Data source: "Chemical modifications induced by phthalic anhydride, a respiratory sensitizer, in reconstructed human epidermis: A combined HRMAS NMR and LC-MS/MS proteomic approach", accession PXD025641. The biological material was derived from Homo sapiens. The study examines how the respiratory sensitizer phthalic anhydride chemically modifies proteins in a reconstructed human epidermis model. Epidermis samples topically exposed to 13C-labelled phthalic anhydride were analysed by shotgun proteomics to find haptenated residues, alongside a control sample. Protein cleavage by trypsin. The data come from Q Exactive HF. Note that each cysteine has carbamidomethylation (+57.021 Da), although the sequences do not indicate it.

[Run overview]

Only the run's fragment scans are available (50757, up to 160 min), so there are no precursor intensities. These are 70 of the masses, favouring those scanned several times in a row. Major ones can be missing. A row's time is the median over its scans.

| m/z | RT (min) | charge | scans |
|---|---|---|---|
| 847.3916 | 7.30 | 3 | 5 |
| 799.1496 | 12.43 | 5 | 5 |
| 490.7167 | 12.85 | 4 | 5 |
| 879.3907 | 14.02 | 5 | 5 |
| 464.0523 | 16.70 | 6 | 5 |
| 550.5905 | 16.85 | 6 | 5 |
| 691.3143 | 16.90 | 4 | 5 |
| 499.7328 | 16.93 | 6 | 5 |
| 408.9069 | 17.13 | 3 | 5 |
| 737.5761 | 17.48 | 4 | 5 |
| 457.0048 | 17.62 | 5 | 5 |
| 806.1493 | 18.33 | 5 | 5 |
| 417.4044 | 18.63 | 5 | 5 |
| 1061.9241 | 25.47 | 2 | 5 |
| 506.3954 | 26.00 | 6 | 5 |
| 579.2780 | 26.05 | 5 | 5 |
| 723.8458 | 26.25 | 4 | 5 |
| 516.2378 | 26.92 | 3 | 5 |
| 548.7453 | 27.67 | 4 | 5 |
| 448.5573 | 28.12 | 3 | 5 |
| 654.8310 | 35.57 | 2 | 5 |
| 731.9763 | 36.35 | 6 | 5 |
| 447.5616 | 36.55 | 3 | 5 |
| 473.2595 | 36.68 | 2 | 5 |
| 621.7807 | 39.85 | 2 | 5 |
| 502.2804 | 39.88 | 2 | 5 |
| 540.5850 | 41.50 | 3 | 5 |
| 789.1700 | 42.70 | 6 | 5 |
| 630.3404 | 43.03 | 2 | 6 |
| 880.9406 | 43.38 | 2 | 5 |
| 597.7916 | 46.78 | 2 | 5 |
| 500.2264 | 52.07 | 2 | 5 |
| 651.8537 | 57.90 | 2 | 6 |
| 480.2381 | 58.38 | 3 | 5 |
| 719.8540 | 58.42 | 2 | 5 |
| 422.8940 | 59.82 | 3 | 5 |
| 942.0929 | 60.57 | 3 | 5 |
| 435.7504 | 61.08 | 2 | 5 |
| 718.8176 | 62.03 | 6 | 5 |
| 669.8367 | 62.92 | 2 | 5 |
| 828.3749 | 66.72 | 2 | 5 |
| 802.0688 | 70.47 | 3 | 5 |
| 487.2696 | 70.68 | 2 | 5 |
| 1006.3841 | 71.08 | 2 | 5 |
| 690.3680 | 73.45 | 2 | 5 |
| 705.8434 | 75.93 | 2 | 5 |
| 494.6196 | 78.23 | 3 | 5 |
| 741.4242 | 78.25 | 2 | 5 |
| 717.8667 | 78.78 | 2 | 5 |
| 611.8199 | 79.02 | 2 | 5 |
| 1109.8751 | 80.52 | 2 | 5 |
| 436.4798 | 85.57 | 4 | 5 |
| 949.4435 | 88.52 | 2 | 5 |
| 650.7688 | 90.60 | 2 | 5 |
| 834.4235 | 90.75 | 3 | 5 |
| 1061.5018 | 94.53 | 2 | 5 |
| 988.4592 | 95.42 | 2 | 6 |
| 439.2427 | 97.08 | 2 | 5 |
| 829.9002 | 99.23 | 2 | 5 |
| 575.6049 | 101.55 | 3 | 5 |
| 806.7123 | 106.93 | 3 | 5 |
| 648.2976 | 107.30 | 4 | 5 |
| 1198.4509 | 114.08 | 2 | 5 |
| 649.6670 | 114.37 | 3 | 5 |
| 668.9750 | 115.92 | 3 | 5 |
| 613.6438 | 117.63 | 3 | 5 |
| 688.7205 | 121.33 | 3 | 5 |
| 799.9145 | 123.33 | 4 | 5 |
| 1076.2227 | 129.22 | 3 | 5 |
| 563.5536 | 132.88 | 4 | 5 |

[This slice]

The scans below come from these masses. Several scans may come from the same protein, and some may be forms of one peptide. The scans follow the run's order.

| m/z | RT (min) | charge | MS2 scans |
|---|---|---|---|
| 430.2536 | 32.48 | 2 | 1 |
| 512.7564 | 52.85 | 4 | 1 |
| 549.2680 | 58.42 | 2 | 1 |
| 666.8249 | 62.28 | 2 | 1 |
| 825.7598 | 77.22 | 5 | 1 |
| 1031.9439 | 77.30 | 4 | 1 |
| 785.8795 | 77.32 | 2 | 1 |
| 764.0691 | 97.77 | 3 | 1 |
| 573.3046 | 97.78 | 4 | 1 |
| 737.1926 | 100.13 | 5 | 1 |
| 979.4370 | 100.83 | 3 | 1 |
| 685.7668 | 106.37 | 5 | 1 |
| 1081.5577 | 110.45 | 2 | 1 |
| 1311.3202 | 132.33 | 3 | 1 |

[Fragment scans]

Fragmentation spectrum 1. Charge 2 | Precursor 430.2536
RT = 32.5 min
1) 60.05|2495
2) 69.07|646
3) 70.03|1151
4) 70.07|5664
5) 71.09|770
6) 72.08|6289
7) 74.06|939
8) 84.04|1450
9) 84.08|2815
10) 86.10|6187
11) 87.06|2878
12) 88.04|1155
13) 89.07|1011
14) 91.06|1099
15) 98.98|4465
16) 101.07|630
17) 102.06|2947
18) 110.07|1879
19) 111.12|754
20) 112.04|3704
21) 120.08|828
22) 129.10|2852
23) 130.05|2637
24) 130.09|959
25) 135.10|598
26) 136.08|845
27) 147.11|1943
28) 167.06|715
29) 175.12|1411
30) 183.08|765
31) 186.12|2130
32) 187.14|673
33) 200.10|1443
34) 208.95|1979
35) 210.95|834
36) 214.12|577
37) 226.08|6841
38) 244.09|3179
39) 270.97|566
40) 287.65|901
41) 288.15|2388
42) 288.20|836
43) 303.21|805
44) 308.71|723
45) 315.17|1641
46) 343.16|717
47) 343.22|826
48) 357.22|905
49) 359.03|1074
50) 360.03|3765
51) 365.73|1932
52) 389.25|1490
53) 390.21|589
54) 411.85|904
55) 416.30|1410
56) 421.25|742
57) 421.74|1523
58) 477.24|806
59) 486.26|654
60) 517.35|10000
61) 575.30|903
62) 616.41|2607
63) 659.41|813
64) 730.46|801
Top candidate: [Acetyl]-SNVTLRK
Confidence: 99%
Matched peaks: Imm-S = 60.05 | Imm-V = 72.08 | Imm-T = 74.06 | Imm-K-NH3 = 84.08 | Imm-L/I = 86.10 | Imm-N = 87.06 | a1 = 102.06 | y1-H2O = 129.10 | b1 = 130.05 | y1-NH3 = 130.09 | y1 = 147.11 | int NV-CO = 186.12 | int NV = 214.12 | b2-H2O = 226.08 | b2 = 244.09 | y2 = 303.21 | y5 2+ = 308.71 | a3 = 315.17 | b3 = 343.16 | y6-NH3 2+ = 357.22 | y6 2+ = 365.73 | y3 = 416.30 | parent-H2O 2+ = 421.25 | parent-NH3 2+ = 421.74 | y4 = 517.35 | y5 = 616.41 | y6 = 730.46

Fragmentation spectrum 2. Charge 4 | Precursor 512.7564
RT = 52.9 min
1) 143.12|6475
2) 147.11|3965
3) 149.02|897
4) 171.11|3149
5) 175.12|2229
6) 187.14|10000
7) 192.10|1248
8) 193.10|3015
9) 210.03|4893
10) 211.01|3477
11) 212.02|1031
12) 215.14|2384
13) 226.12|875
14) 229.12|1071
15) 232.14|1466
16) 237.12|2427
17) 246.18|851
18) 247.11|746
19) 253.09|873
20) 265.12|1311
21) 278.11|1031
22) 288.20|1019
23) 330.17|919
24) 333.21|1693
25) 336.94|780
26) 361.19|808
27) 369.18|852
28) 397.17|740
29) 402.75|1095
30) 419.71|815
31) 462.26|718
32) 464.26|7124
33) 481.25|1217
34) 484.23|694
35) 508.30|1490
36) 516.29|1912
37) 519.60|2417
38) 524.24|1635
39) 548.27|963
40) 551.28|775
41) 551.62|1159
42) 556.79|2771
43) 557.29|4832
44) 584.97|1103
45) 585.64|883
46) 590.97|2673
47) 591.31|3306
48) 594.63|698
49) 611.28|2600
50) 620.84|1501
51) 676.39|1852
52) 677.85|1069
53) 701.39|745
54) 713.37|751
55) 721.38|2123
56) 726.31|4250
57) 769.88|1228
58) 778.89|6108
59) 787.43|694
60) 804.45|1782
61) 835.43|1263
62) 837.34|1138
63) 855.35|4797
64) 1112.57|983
Top candidate: GGYTLDSNKGGGHQTLESVK
Confidence: 99%
Matched peaks: y1 = 147.11 | y2 = 246.18 | b3 = 278.11 | int TLD = 330.17 | y3 = 333.21 | y4 = 462.26 | y14 3+ = 481.25 | y15 3+ = 519.60 | y11 2+ = 556.79 | y16 3+ = 557.29 | y17 3+ = 590.97 | y17 3+ 13C = 591.31 | y12 2+ = 620.84 | y6 = 676.39 | y13 2+ = 677.85 | y14 2+ = 721.38 | y15-H2O 2+ = 769.88 | y15 2+ = 778.89 | y7-NH3 = 787.43 | y7 = 804.45 | y16 2+ = 835.43 | y11 = 1112.57

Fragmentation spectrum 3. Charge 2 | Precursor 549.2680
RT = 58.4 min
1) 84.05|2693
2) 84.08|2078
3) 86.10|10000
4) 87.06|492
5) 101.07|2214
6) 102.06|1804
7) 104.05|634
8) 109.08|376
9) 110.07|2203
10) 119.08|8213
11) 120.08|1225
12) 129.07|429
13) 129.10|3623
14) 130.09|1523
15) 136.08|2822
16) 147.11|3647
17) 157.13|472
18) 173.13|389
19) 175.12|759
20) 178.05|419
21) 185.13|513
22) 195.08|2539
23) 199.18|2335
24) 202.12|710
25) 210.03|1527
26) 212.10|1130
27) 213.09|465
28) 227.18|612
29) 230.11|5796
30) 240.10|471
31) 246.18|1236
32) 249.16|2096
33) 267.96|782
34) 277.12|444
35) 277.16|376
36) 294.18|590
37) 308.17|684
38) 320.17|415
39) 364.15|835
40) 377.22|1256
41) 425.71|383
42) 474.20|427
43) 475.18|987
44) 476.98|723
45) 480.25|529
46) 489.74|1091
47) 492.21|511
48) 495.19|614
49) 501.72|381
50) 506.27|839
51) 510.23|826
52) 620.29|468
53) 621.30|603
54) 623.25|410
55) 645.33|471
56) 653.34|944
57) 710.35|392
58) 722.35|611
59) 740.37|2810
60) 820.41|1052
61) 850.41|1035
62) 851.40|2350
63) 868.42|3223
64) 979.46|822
Top candidate: TQQSFEMVK
Confidence: 99%
Matched peaks: Imm-E-H2O = 84.05 | Imm-K-NH3 = 84.08 | Imm-Q = 101.07 | Imm-E = 102.06 | Imm-M = 104.05 | Imm-F = 120.08 | y1-H2O = 129.10 | y1-NH3 = 130.09 | y1 = 147.11 | a2 = 202.12 | b2-H2O = 212.10 | b2-NH3 = 213.09 | b2 = 230.11 | y2 = 246.18 | int SFE = 364.15 | y3 = 377.22 | y7-H2O 2+ = 425.71 | y8-H2O 2+ = 489.74 | int QSFE = 492.21 | int SFEM = 495.19 | y4 = 506.27 | y5 = 653.34 | y6 = 740.37 | y7-H2O = 850.41 | y7-NH3 = 851.40 | y7 = 868.42 | y8-NH3 = 979.46

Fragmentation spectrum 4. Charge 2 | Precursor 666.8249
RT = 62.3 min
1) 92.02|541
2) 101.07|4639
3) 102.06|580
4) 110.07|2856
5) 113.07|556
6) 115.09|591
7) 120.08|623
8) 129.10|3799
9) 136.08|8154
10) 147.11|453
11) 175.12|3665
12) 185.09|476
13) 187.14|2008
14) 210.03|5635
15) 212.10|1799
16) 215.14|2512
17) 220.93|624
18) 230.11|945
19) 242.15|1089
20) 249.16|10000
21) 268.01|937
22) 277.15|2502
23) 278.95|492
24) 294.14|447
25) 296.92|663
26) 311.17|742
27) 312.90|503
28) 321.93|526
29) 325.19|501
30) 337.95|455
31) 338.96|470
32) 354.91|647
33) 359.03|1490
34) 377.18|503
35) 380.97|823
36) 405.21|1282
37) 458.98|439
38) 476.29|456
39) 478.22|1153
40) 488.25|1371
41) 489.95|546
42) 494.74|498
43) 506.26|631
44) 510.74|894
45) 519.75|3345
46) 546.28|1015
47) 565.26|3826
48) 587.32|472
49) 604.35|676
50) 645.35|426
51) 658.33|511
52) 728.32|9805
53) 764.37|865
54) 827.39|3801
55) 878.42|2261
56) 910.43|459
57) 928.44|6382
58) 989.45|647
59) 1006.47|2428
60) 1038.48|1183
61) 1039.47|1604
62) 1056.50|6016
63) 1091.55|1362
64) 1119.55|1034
Top candidate: YIQTVYSTSDR
Confidence: 99%
Matched peaks: Imm-Q = 101.07 | Imm-Y = 136.08 | y1 = 175.12 | int QT-H2O = 212.10 | int QT = 230.11 | int IQ = 242.15 | a2 = 249.16 | b2 = 277.15 | y3 = 377.18 | b3 = 405.21 | y4 = 478.22 | b4-H2O = 488.25 | b4 = 506.26 | y9-H2O 2+ = 519.75 | y5 = 565.26 | b5-H2O = 587.32 | y6 = 728.32 | y7 = 827.39 | y8-H2O = 910.43 | y8 = 928.44 | y9-H2O = 1038.48 | y9-NH3 = 1039.47 | y9 = 1056.50

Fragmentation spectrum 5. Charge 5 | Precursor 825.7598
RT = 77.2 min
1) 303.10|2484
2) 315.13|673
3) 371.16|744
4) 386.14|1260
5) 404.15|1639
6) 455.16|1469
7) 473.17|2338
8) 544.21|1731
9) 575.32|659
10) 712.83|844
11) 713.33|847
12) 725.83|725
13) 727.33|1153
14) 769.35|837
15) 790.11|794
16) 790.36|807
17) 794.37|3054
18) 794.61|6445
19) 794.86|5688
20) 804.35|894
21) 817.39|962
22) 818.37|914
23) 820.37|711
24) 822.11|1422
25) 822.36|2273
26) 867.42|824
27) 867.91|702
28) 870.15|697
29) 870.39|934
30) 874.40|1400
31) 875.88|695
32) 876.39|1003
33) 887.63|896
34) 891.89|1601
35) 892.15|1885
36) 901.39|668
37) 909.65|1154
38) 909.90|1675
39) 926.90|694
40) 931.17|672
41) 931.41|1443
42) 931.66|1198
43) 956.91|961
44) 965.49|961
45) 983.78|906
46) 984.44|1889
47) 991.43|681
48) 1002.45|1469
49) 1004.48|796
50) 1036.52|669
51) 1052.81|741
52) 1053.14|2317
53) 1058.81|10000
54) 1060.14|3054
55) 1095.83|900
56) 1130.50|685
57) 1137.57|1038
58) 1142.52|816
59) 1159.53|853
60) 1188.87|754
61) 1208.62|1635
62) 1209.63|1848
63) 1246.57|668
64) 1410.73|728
Top candidate: [Acetyl]-METSASSSQPQDNSQVHRETEDVDYGETDFHKQDGK
Confidence: 60%
Matched peaks: b2 = 303.10 | b3-H2O = 386.14 | b3 = 404.15 | b4-H2O = 473.17 | b5-H2O = 544.21 | y5 = 575.32 | y12 2+ = 712.83 | y12 2+ 13C = 713.33 | parent-NH3 5+ = 822.36 | y25 3+ = 983.78 | y27 3+ = 1058.81 | y29 3+ = 1130.50 | y30 3+ = 1159.53

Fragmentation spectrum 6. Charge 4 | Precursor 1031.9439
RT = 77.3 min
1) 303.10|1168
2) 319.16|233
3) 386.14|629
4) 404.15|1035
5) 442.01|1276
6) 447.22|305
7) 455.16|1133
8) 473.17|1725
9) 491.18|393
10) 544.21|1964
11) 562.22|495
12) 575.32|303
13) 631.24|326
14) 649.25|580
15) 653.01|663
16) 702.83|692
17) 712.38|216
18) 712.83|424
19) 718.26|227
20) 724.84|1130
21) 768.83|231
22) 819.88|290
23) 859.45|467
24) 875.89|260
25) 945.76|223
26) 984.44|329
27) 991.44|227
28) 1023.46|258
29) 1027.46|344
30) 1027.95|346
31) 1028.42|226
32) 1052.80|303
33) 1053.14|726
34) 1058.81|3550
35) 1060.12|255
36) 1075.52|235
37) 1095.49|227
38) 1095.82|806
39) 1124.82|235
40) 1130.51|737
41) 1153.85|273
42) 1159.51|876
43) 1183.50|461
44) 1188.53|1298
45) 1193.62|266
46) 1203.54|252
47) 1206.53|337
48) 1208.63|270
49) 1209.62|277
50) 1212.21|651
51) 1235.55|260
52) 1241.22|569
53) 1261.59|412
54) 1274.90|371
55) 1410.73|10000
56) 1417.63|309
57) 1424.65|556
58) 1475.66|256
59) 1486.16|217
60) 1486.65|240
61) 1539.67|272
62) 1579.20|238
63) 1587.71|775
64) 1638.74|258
Top candidate: [Acetyl]-METSASSSQPQDNSQVHRETEDVDYGETDFHKQDGK
Confidence: 99%
Matched peaks: b2 = 303.10 | y3 = 319.16 | b3-H2O = 386.14 | b3 = 404.15 | y4 = 447.22 | b4-H2O = 473.17 | b4 = 491.18 | b5-H2O = 544.21 | b5 = 562.22 | y5 = 575.32 | b6-H2O = 631.24 | b6 = 649.25 | y6 = 712.38 | y12 2+ = 712.83 | y14 2+ = 819.88 | y7 = 859.45 | y27 3+ = 1058.81 | y9 = 1075.52 | y29 3+ = 1130.51 | y30 3+ = 1159.51 | y31 3+ = 1188.53 | y20 2+ = 1203.54 | y32 3+ = 1212.21 | y33 3+ = 1241.22 | y11 = 1261.59 | y34 3+ = 1274.90 | y24 2+ = 1417.63 | y12 = 1424.65 | y13 = 1539.67 | y27-NH3 2+ = 1579.20 | y27 2+ = 1587.71 | y14 = 1638.74

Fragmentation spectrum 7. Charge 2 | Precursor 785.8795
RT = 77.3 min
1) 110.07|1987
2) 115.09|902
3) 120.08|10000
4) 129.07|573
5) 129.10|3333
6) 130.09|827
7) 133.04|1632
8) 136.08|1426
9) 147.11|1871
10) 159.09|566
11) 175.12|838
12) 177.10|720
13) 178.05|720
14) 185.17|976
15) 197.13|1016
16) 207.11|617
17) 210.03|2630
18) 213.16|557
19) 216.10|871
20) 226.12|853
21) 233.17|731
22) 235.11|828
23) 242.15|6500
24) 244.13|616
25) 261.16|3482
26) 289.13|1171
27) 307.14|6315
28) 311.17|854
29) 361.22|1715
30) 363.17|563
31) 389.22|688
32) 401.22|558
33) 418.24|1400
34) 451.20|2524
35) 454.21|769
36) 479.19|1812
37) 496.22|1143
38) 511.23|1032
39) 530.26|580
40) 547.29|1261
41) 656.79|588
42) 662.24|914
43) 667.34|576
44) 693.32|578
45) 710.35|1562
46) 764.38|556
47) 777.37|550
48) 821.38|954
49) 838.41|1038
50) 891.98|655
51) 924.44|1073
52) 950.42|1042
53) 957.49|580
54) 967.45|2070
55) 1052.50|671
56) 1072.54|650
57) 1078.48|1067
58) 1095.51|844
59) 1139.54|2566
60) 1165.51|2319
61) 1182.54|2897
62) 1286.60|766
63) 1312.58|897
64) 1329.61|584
Top candidate: AGLFSQEQYER[Deamidated]NK
Confidence: 85%
Matched peaks: Imm-F = 120.08 | b2 = 129.07 | y1-H2O = 129.10 | y1-NH3 = 130.09 | Imm-Y = 136.08 | y1 = 147.11 | int FS-CO = 207.11 | int SQ = 216.10 | int FS = 235.11 | b3 = 242.15 | y2-NH3 = 244.13 | y2 = 261.16 | a4 = 361.22 | int FSQ = 363.17 | b4 = 389.22 | y3-NH3 = 401.22 | y3 = 418.24 | y4-NH3 = 530.26 | y4 = 547.29 | y10-NH3 2+ = 656.79 | y5-NH3 = 693.32 | y5 = 710.35 | parent-NH3 2+ = 777.37 | y6-NH3 = 821.38 | y6 = 838.41 | y7-NH3 = 950.42 | y7 = 967.45 | y8-NH3 = 1078.48 | y8 = 1095.51 | y9-NH3 = 1165.51 | y9 = 1182.54 | y10-NH3 = 1312.58 | y10 = 1329.61

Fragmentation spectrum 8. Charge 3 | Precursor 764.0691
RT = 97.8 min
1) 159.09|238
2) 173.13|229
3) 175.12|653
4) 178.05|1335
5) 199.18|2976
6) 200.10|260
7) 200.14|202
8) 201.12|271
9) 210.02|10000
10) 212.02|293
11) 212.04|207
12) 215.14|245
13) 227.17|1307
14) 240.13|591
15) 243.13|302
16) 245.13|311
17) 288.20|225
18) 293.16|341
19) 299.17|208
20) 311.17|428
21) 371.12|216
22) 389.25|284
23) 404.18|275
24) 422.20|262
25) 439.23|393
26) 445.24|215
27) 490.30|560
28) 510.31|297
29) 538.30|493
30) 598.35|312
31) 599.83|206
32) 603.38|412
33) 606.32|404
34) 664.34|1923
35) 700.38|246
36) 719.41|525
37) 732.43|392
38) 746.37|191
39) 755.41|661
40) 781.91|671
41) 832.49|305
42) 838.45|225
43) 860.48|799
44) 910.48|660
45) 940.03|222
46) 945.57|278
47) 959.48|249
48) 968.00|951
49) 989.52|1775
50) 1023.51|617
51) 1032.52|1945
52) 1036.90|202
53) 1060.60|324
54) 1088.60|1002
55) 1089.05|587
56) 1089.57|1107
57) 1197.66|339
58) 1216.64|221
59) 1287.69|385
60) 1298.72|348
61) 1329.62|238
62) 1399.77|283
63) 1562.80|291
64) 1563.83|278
Top candidate: ILEDGSIYTTHDLILSSERK
Confidence: 99%
Matched peaks: a2 = 199.18 | b2 = 227.17 | y5 = 606.32 | y12 2+ = 700.38 | y6 = 719.41 | y13 2+ = 781.91 | y7 = 832.49 | y14 2+ = 838.45 | y16 2+ = 910.48 | y8 = 945.57 | y17-NH3 2+ = 959.48 | y17 2+ = 968.00 | y18-H2O 2+ = 1023.51 | y18 2+ = 1032.52 | y9 = 1060.60 | y19 2+ = 1089.05 | y10 = 1197.66 | y11 = 1298.72 | y12 = 1399.77 | y13 = 1562.80

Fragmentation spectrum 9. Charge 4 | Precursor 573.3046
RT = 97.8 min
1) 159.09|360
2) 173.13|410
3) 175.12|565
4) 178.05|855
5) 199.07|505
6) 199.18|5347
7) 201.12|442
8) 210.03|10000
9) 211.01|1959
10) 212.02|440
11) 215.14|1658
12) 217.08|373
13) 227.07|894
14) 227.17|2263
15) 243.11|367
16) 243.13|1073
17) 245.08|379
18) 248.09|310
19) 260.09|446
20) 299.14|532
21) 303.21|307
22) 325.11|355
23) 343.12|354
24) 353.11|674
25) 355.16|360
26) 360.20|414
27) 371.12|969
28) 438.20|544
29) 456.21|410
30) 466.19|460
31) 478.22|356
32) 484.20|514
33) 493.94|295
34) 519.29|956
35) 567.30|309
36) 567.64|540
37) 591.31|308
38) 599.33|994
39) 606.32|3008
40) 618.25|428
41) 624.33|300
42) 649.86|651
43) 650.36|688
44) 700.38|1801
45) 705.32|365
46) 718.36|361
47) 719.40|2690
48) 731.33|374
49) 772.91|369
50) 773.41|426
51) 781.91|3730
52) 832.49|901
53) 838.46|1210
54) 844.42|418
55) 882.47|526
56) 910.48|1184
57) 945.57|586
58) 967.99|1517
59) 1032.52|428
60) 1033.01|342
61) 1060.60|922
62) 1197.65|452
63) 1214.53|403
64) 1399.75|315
The same neutral mass as scan 8, at another charge and at about the same time. The peaks in common include that scan's y10, y12, y12 2+, y13 2+, y14 2+, y16 2+, y17 2+ and y18 2+.
Top candidate: ILEDGSIYTTHDLILSSERK
Confidence: 99%
Matched peaks: int SI-CO = 173.13 | int SE-H2O = 199.07 | a2 = 199.18 | int SI = 201.12 | int LE-CO = 215.14 | int SE = 217.08 | int ED-H2O = 227.07 | b2 = 227.17 | int LE = 243.13 | int ED = 245.08 | int DGS = 260.09 | y2 = 303.21 | y6 2+ = 360.20 | y4 = 519.29 | y10 2+ = 599.33 | y5 = 606.32 | y11 2+ = 649.86 | y11 2+ 13C = 650.36 | y12 2+ = 700.38 | y6 = 719.40 | y13-H2O 2+ = 772.91 | y13-H2O 2+ 13C = 773.41 | y13 2+ = 781.91 | y7 = 832.49 | y14 2+ = 838.46 | y16 2+ = 910.48 | y8 = 945.57 | y17 2+ = 967.99 | y18 2+ = 1032.52 | y9 = 1060.60 | y10 = 1197.65 | y12 = 1399.75

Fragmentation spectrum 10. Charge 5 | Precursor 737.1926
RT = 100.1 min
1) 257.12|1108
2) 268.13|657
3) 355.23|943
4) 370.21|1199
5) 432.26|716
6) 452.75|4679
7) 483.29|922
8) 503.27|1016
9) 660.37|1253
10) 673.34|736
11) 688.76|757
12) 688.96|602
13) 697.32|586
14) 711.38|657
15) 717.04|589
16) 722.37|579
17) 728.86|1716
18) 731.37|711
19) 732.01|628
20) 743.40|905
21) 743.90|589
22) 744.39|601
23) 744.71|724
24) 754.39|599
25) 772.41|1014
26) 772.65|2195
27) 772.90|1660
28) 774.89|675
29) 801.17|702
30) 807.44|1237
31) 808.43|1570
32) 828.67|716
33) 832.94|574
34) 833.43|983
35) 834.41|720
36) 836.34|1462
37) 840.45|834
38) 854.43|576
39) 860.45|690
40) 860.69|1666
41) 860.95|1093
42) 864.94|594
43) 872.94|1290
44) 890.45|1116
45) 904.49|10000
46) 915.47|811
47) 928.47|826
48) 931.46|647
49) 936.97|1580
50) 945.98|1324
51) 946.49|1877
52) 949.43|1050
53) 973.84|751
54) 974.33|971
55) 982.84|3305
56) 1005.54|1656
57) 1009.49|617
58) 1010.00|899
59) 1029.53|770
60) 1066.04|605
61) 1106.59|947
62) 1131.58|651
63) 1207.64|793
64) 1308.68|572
Top candidate: ILQQIPDHPKHFSIHPDTGVITTTTPFLDREK
Confidence: 90%
Matched peaks: int QQ = 257.12 | b3 = 355.23 | int LQQ = 370.21 | y3 = 432.26 | y7 2+ = 452.75 | b4 = 483.29 | y8 2+ = 503.27 | y5 = 660.37 | y12 2+ = 711.38 | b20 3+ = 754.39 | y6 = 807.44 | y7 = 904.49 | y17 2+ = 945.98 | y17 2+ 13C = 946.49 | y8 = 1005.54 | y27 3+ = 1029.53 | y9 = 1106.59 | y10 = 1207.64 | y11 = 1308.68

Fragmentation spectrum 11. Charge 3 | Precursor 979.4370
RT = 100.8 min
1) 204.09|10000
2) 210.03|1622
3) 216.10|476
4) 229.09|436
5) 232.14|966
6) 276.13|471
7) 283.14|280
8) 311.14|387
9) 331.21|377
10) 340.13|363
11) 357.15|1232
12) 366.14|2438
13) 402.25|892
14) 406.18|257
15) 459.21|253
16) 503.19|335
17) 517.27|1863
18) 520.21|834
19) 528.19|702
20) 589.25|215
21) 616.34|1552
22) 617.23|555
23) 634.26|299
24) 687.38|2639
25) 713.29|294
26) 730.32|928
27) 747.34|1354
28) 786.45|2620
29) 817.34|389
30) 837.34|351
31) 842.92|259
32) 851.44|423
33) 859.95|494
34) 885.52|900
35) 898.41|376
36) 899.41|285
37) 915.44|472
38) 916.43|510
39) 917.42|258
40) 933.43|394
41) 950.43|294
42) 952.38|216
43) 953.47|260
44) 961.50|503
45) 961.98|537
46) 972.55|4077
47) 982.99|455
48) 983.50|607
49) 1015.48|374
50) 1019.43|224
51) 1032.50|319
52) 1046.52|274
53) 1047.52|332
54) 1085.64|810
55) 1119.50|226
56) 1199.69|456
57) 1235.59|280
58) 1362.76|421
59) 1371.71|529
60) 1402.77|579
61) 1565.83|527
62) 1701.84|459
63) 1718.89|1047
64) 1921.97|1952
Top candidate: NNQYN[Glycan:HexNAc2Hex5]ISVVAVDAVGR as its M+1 isotope
Confidence: 90%
Matched peaks: HexNAc oxonium = 204.09 | b2 = 229.09 | y2 = 232.14 | y3 = 331.21 | b3-NH3 = 340.13 | b3 = 357.15 | HexHexNAc oxonium = 366.14 | y4 = 402.25 | int NQY = 406.18 | b4-NH3 = 503.19 | y5 = 517.27 | b4 = 520.21 | Hex2HexNAc oxonium = 528.19 | y6 = 616.34 | b5-NH3 = 617.23 | b5 = 634.26 | y7 = 687.38 | b6-NH3 = 730.32 | b6 = 747.34 | y8 = 786.45 | b7-NH3 = 817.34 | Y0 2+ = 859.95 | y9 = 885.52 | b8-H2O = 915.44 | b8-NH3 = 916.43 | b8 = 933.43 | Y1 2+ = 961.50 | y10 = 972.55 | b9-NH3 = 1015.48 | b9 = 1032.50 | y11 = 1085.64 | y12 = 1199.69 | y13 = 1362.76 | Y0 = 1718.89 | Y1 = 1921.97

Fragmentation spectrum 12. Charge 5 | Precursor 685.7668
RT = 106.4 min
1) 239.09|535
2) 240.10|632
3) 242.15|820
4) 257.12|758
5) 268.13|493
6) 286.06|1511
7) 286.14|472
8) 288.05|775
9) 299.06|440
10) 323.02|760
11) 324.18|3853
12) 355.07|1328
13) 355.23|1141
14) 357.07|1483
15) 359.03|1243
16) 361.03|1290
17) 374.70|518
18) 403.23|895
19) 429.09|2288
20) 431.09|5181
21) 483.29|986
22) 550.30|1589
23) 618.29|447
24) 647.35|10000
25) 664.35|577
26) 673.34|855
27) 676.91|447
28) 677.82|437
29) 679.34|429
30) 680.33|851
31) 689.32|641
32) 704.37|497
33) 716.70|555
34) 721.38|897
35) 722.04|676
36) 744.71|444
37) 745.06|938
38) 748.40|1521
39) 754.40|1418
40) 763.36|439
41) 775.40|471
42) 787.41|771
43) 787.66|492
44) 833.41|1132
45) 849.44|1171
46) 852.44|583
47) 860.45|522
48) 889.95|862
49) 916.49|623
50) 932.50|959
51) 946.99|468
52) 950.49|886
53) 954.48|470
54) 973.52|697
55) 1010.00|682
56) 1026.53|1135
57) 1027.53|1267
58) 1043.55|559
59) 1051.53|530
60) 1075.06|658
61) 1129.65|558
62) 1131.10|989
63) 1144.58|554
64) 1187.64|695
Compared with scan 10, the neutral mass is about 257.13 Da lighter. Shared peaks include scan 10's b3, b4 and b20 3+. Shifted by that mass, divided by the ion's charge: that scan's y5 to 403.23 (y3 here), y6 to 550.30 (y4 here), y7 to 647.35 (y5 here), y7 2+ to 324.18 (y5 2+ here), y8 to 748.40 (y6 here).
Top candidate: ILQQIPDHPKHFSIHPDTGVITTTTPFLDR
Confidence: 90%
Matched peaks: int LQ = 242.15 | int QQ = 257.12 | y5 2+ = 324.18 | b3 = 355.23 | y6 2+ = 374.70 | y3 = 403.23 | b4 = 483.29 | y4 = 550.30 | y5 = 647.35 | b19 3+ = 721.38 | y6 = 748.40 | b20 3+ = 754.40 | y7 = 849.44 | y8 = 950.49 | y9 = 1051.53 | b20 2+ = 1131.10 | b21 2+ = 1187.64

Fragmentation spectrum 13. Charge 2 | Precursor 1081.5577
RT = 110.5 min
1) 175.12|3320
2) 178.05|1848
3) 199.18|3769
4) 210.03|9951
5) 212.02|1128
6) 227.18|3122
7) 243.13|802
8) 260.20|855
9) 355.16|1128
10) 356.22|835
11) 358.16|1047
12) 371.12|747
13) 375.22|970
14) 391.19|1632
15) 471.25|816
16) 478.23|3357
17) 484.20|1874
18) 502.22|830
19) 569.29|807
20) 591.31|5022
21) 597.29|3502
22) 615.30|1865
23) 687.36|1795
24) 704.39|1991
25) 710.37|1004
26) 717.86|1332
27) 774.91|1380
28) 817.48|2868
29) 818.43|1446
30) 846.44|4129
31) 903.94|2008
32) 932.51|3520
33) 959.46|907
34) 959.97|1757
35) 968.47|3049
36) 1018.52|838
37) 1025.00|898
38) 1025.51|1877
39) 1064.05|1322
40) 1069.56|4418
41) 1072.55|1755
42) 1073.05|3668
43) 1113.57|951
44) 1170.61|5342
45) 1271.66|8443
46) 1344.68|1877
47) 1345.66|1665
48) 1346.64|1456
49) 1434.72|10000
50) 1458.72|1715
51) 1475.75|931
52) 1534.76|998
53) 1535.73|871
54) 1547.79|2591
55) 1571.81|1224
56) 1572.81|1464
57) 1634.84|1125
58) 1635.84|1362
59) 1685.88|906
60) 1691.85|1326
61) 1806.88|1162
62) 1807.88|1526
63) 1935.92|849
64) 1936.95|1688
Relative to scan 8, the neutral mass is about 128.08 Da lighter. The peaks in common include that scan's b2. Shifted by that mass: scan 8's y5 to 478.23 (y4 here), y7 to 704.39 (y6 here), y8 to 817.48 (y7 here), y9 to 932.51 (y8 here), y10 to 1069.56 (y9 here).
Top candidate: ILEDGSIYTTHDLILSSER
Confidence: 99%
Matched peaks: y1 = 175.12 | a2 = 199.18 | b2 = 227.18 | int LE = 243.13 | b3 = 356.22 | int LED = 358.16 | y3 = 391.19 | b4 = 471.25 | y4 = 478.23 | y5 = 591.31 | b6-H2O = 597.29 | b6 = 615.30 | y6-NH3 = 687.36 | y6 = 704.39 | b7-H2O = 710.37 | y12 2+ = 717.86 | y7 = 817.48 | y15 2+ = 846.44 | y16 2+ = 903.94 | y8 = 932.51 | y17-H2O 2+ = 959.46 | y17-NH3 2+ = 959.97 | y17 2+ = 968.47 | y18 2+ = 1025.00 | y18 2+ 13C = 1025.51 | y9 = 1069.56 | parent-H2O 2+ = 1072.55 | parent-NH3 2+ = 1073.05 | y10 = 1170.61 | y11 = 1271.66 | y12 = 1434.72 | b13 = 1458.72 | y13 = 1547.79 | b14 = 1571.81 | b14 13C = 1572.81 | y14 = 1634.84 | y14 13C = 1635.84 | y15 = 1691.85 | y16 = 1806.88 | y16 13C = 1807.88 | y17 = 1935.92

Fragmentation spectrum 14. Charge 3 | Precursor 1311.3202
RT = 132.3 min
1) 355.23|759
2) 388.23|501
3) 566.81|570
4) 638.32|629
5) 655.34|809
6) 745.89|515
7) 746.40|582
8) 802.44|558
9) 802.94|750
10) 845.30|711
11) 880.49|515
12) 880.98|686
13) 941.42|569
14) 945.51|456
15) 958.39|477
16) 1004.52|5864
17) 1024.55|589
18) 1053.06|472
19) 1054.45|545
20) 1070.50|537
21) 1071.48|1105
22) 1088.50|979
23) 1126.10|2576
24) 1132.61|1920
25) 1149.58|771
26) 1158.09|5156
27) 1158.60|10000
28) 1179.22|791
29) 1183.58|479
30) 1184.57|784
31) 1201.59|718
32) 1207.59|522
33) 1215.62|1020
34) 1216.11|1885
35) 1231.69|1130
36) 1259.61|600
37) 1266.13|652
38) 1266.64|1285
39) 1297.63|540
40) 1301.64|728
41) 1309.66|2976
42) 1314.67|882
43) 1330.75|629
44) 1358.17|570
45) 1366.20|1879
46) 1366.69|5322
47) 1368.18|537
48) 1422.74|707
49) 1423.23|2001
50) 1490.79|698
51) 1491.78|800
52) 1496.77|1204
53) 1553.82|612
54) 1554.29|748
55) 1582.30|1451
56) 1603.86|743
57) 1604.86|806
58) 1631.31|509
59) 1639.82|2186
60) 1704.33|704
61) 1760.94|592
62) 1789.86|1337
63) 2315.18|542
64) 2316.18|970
Top candidate: ILQGNENGN[Deamidated]FIISTDPNTNEGVLCVVKPLNYEVNR
Confidence: 45%
Alternative assignments: ILQGNEN[Deamidated]GNFIISTDPNTNEGVLCVVKPLNYEVNR, probability 30%
Positional isomers that this scan does not fully resolve.
Matched peaks (first sequence): b3 = 355.23 | y3 = 388.23 | y9 2+ = 566.81 | b6-NH3 = 638.32 | b6 = 655.34 | y12 2+ = 745.89 | y13 2+ = 802.44 | y13 2+ 13C = 802.94 | y15 2+ = 880.49 | b9 = 941.42 | y8 = 1004.52 | b10-H2O = 1070.50 | b10-NH3 = 1071.48 | b10 = 1088.50 | y9 = 1132.61 | y20-NH3 2+ = 1149.58 | y20 2+ = 1158.09 | y20 2+ 13C = 1158.60 | b11-H2O = 1183.58 | b11-NH3 = 1184.57 | b11 = 1201.59 | y21 2+ = 1215.62 | y21 2+ 13C = 1216.11 | y10 = 1231.69 | y22 2+ = 1266.13 | y22 2+ 13C = 1266.64 | b12-NH3 = 1297.63 | y23 2+ = 1309.66 | b12 = 1314.67 | y11 = 1330.75 | y24 2+ = 1366.20 | y24 2+ 13C = 1366.69 | y25 2+ = 1422.74 | y25 2+ 13C = 1423.23 | y12 = 1490.79 | y12 13C = 1491.78 | y28 2+ = 1582.30 | y13 = 1603.86 | y13 13C = 1604.86 | y20 = 2315.18 | y20 13C = 2316.18

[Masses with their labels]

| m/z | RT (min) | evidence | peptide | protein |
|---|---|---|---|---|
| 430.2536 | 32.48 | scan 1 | [Acetyl]-SNVTLRK | SCEL |
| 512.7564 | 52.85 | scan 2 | GGYTLDSNKGGGHQTLESVK | DSC1 |
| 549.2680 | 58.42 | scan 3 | TQQSFEMVK | DSC1 |
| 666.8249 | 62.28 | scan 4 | YIQTVYSTSDR | SCEL |
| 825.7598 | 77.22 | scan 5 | [Acetyl]-METSASSSQPQDNSQVHRETEDVDYGETDFHKQDGK (uncertain) | TMEM40, if the peptide is right |
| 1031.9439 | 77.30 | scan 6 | [Acetyl]-METSASSSQPQDNSQVHRETEDVDYGETDFHKQDGK | TMEM40 |
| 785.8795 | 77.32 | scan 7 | AGLFSQEQYER[Deamidated]NK | TMEM40 |
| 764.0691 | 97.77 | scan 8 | ILEDGSIYTTHDLILSSERK | DSC1 |
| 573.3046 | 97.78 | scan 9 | ILEDGSIYTTHDLILSSERK | DSC1 |
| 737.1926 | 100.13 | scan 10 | ILQQIPDHPKHFSIHPDTGVITTTTPFLDREK | DSC1 |
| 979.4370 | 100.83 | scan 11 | NNQYN[Glycan:HexNAc2Hex5]ISVVAVDAVGR as its M+1 isotope | DSC1 |
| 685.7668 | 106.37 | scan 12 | ILQQIPDHPKHFSIHPDTGVITTTTPFLDR | DSC1 |
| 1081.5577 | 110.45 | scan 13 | ILEDGSIYTTHDLILSSER | DSC1 |
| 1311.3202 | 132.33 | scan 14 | ILQGNENGN[Deamidated]FIISTDPNTNEGVLCVVKPLNYEVNR (only a guess) | DSC1, if the peptide is right |

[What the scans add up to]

- Scans 1 and 4: 2 peptides of Sciellin (SCEL, O95171). These scans cover residues 2-8 and 603-613 of its 688 residues.
- Scans 2, 3, 8, 9, 10, 11, 12 and 13: 7 peptides of Desmocollin-1 (DSC1, Q08554). These scans cover residues 71-90, 283-314, 542-557 and 776-804 of its 894 residues. Scan 14 may belong here too.
- Scans 6 and 7: 2 peptides of Transmembrane protein 40 (TMEM40, Q8WWA1). These scans cover residues 1-49 of its 233 residues. Scan 5 may belong here too.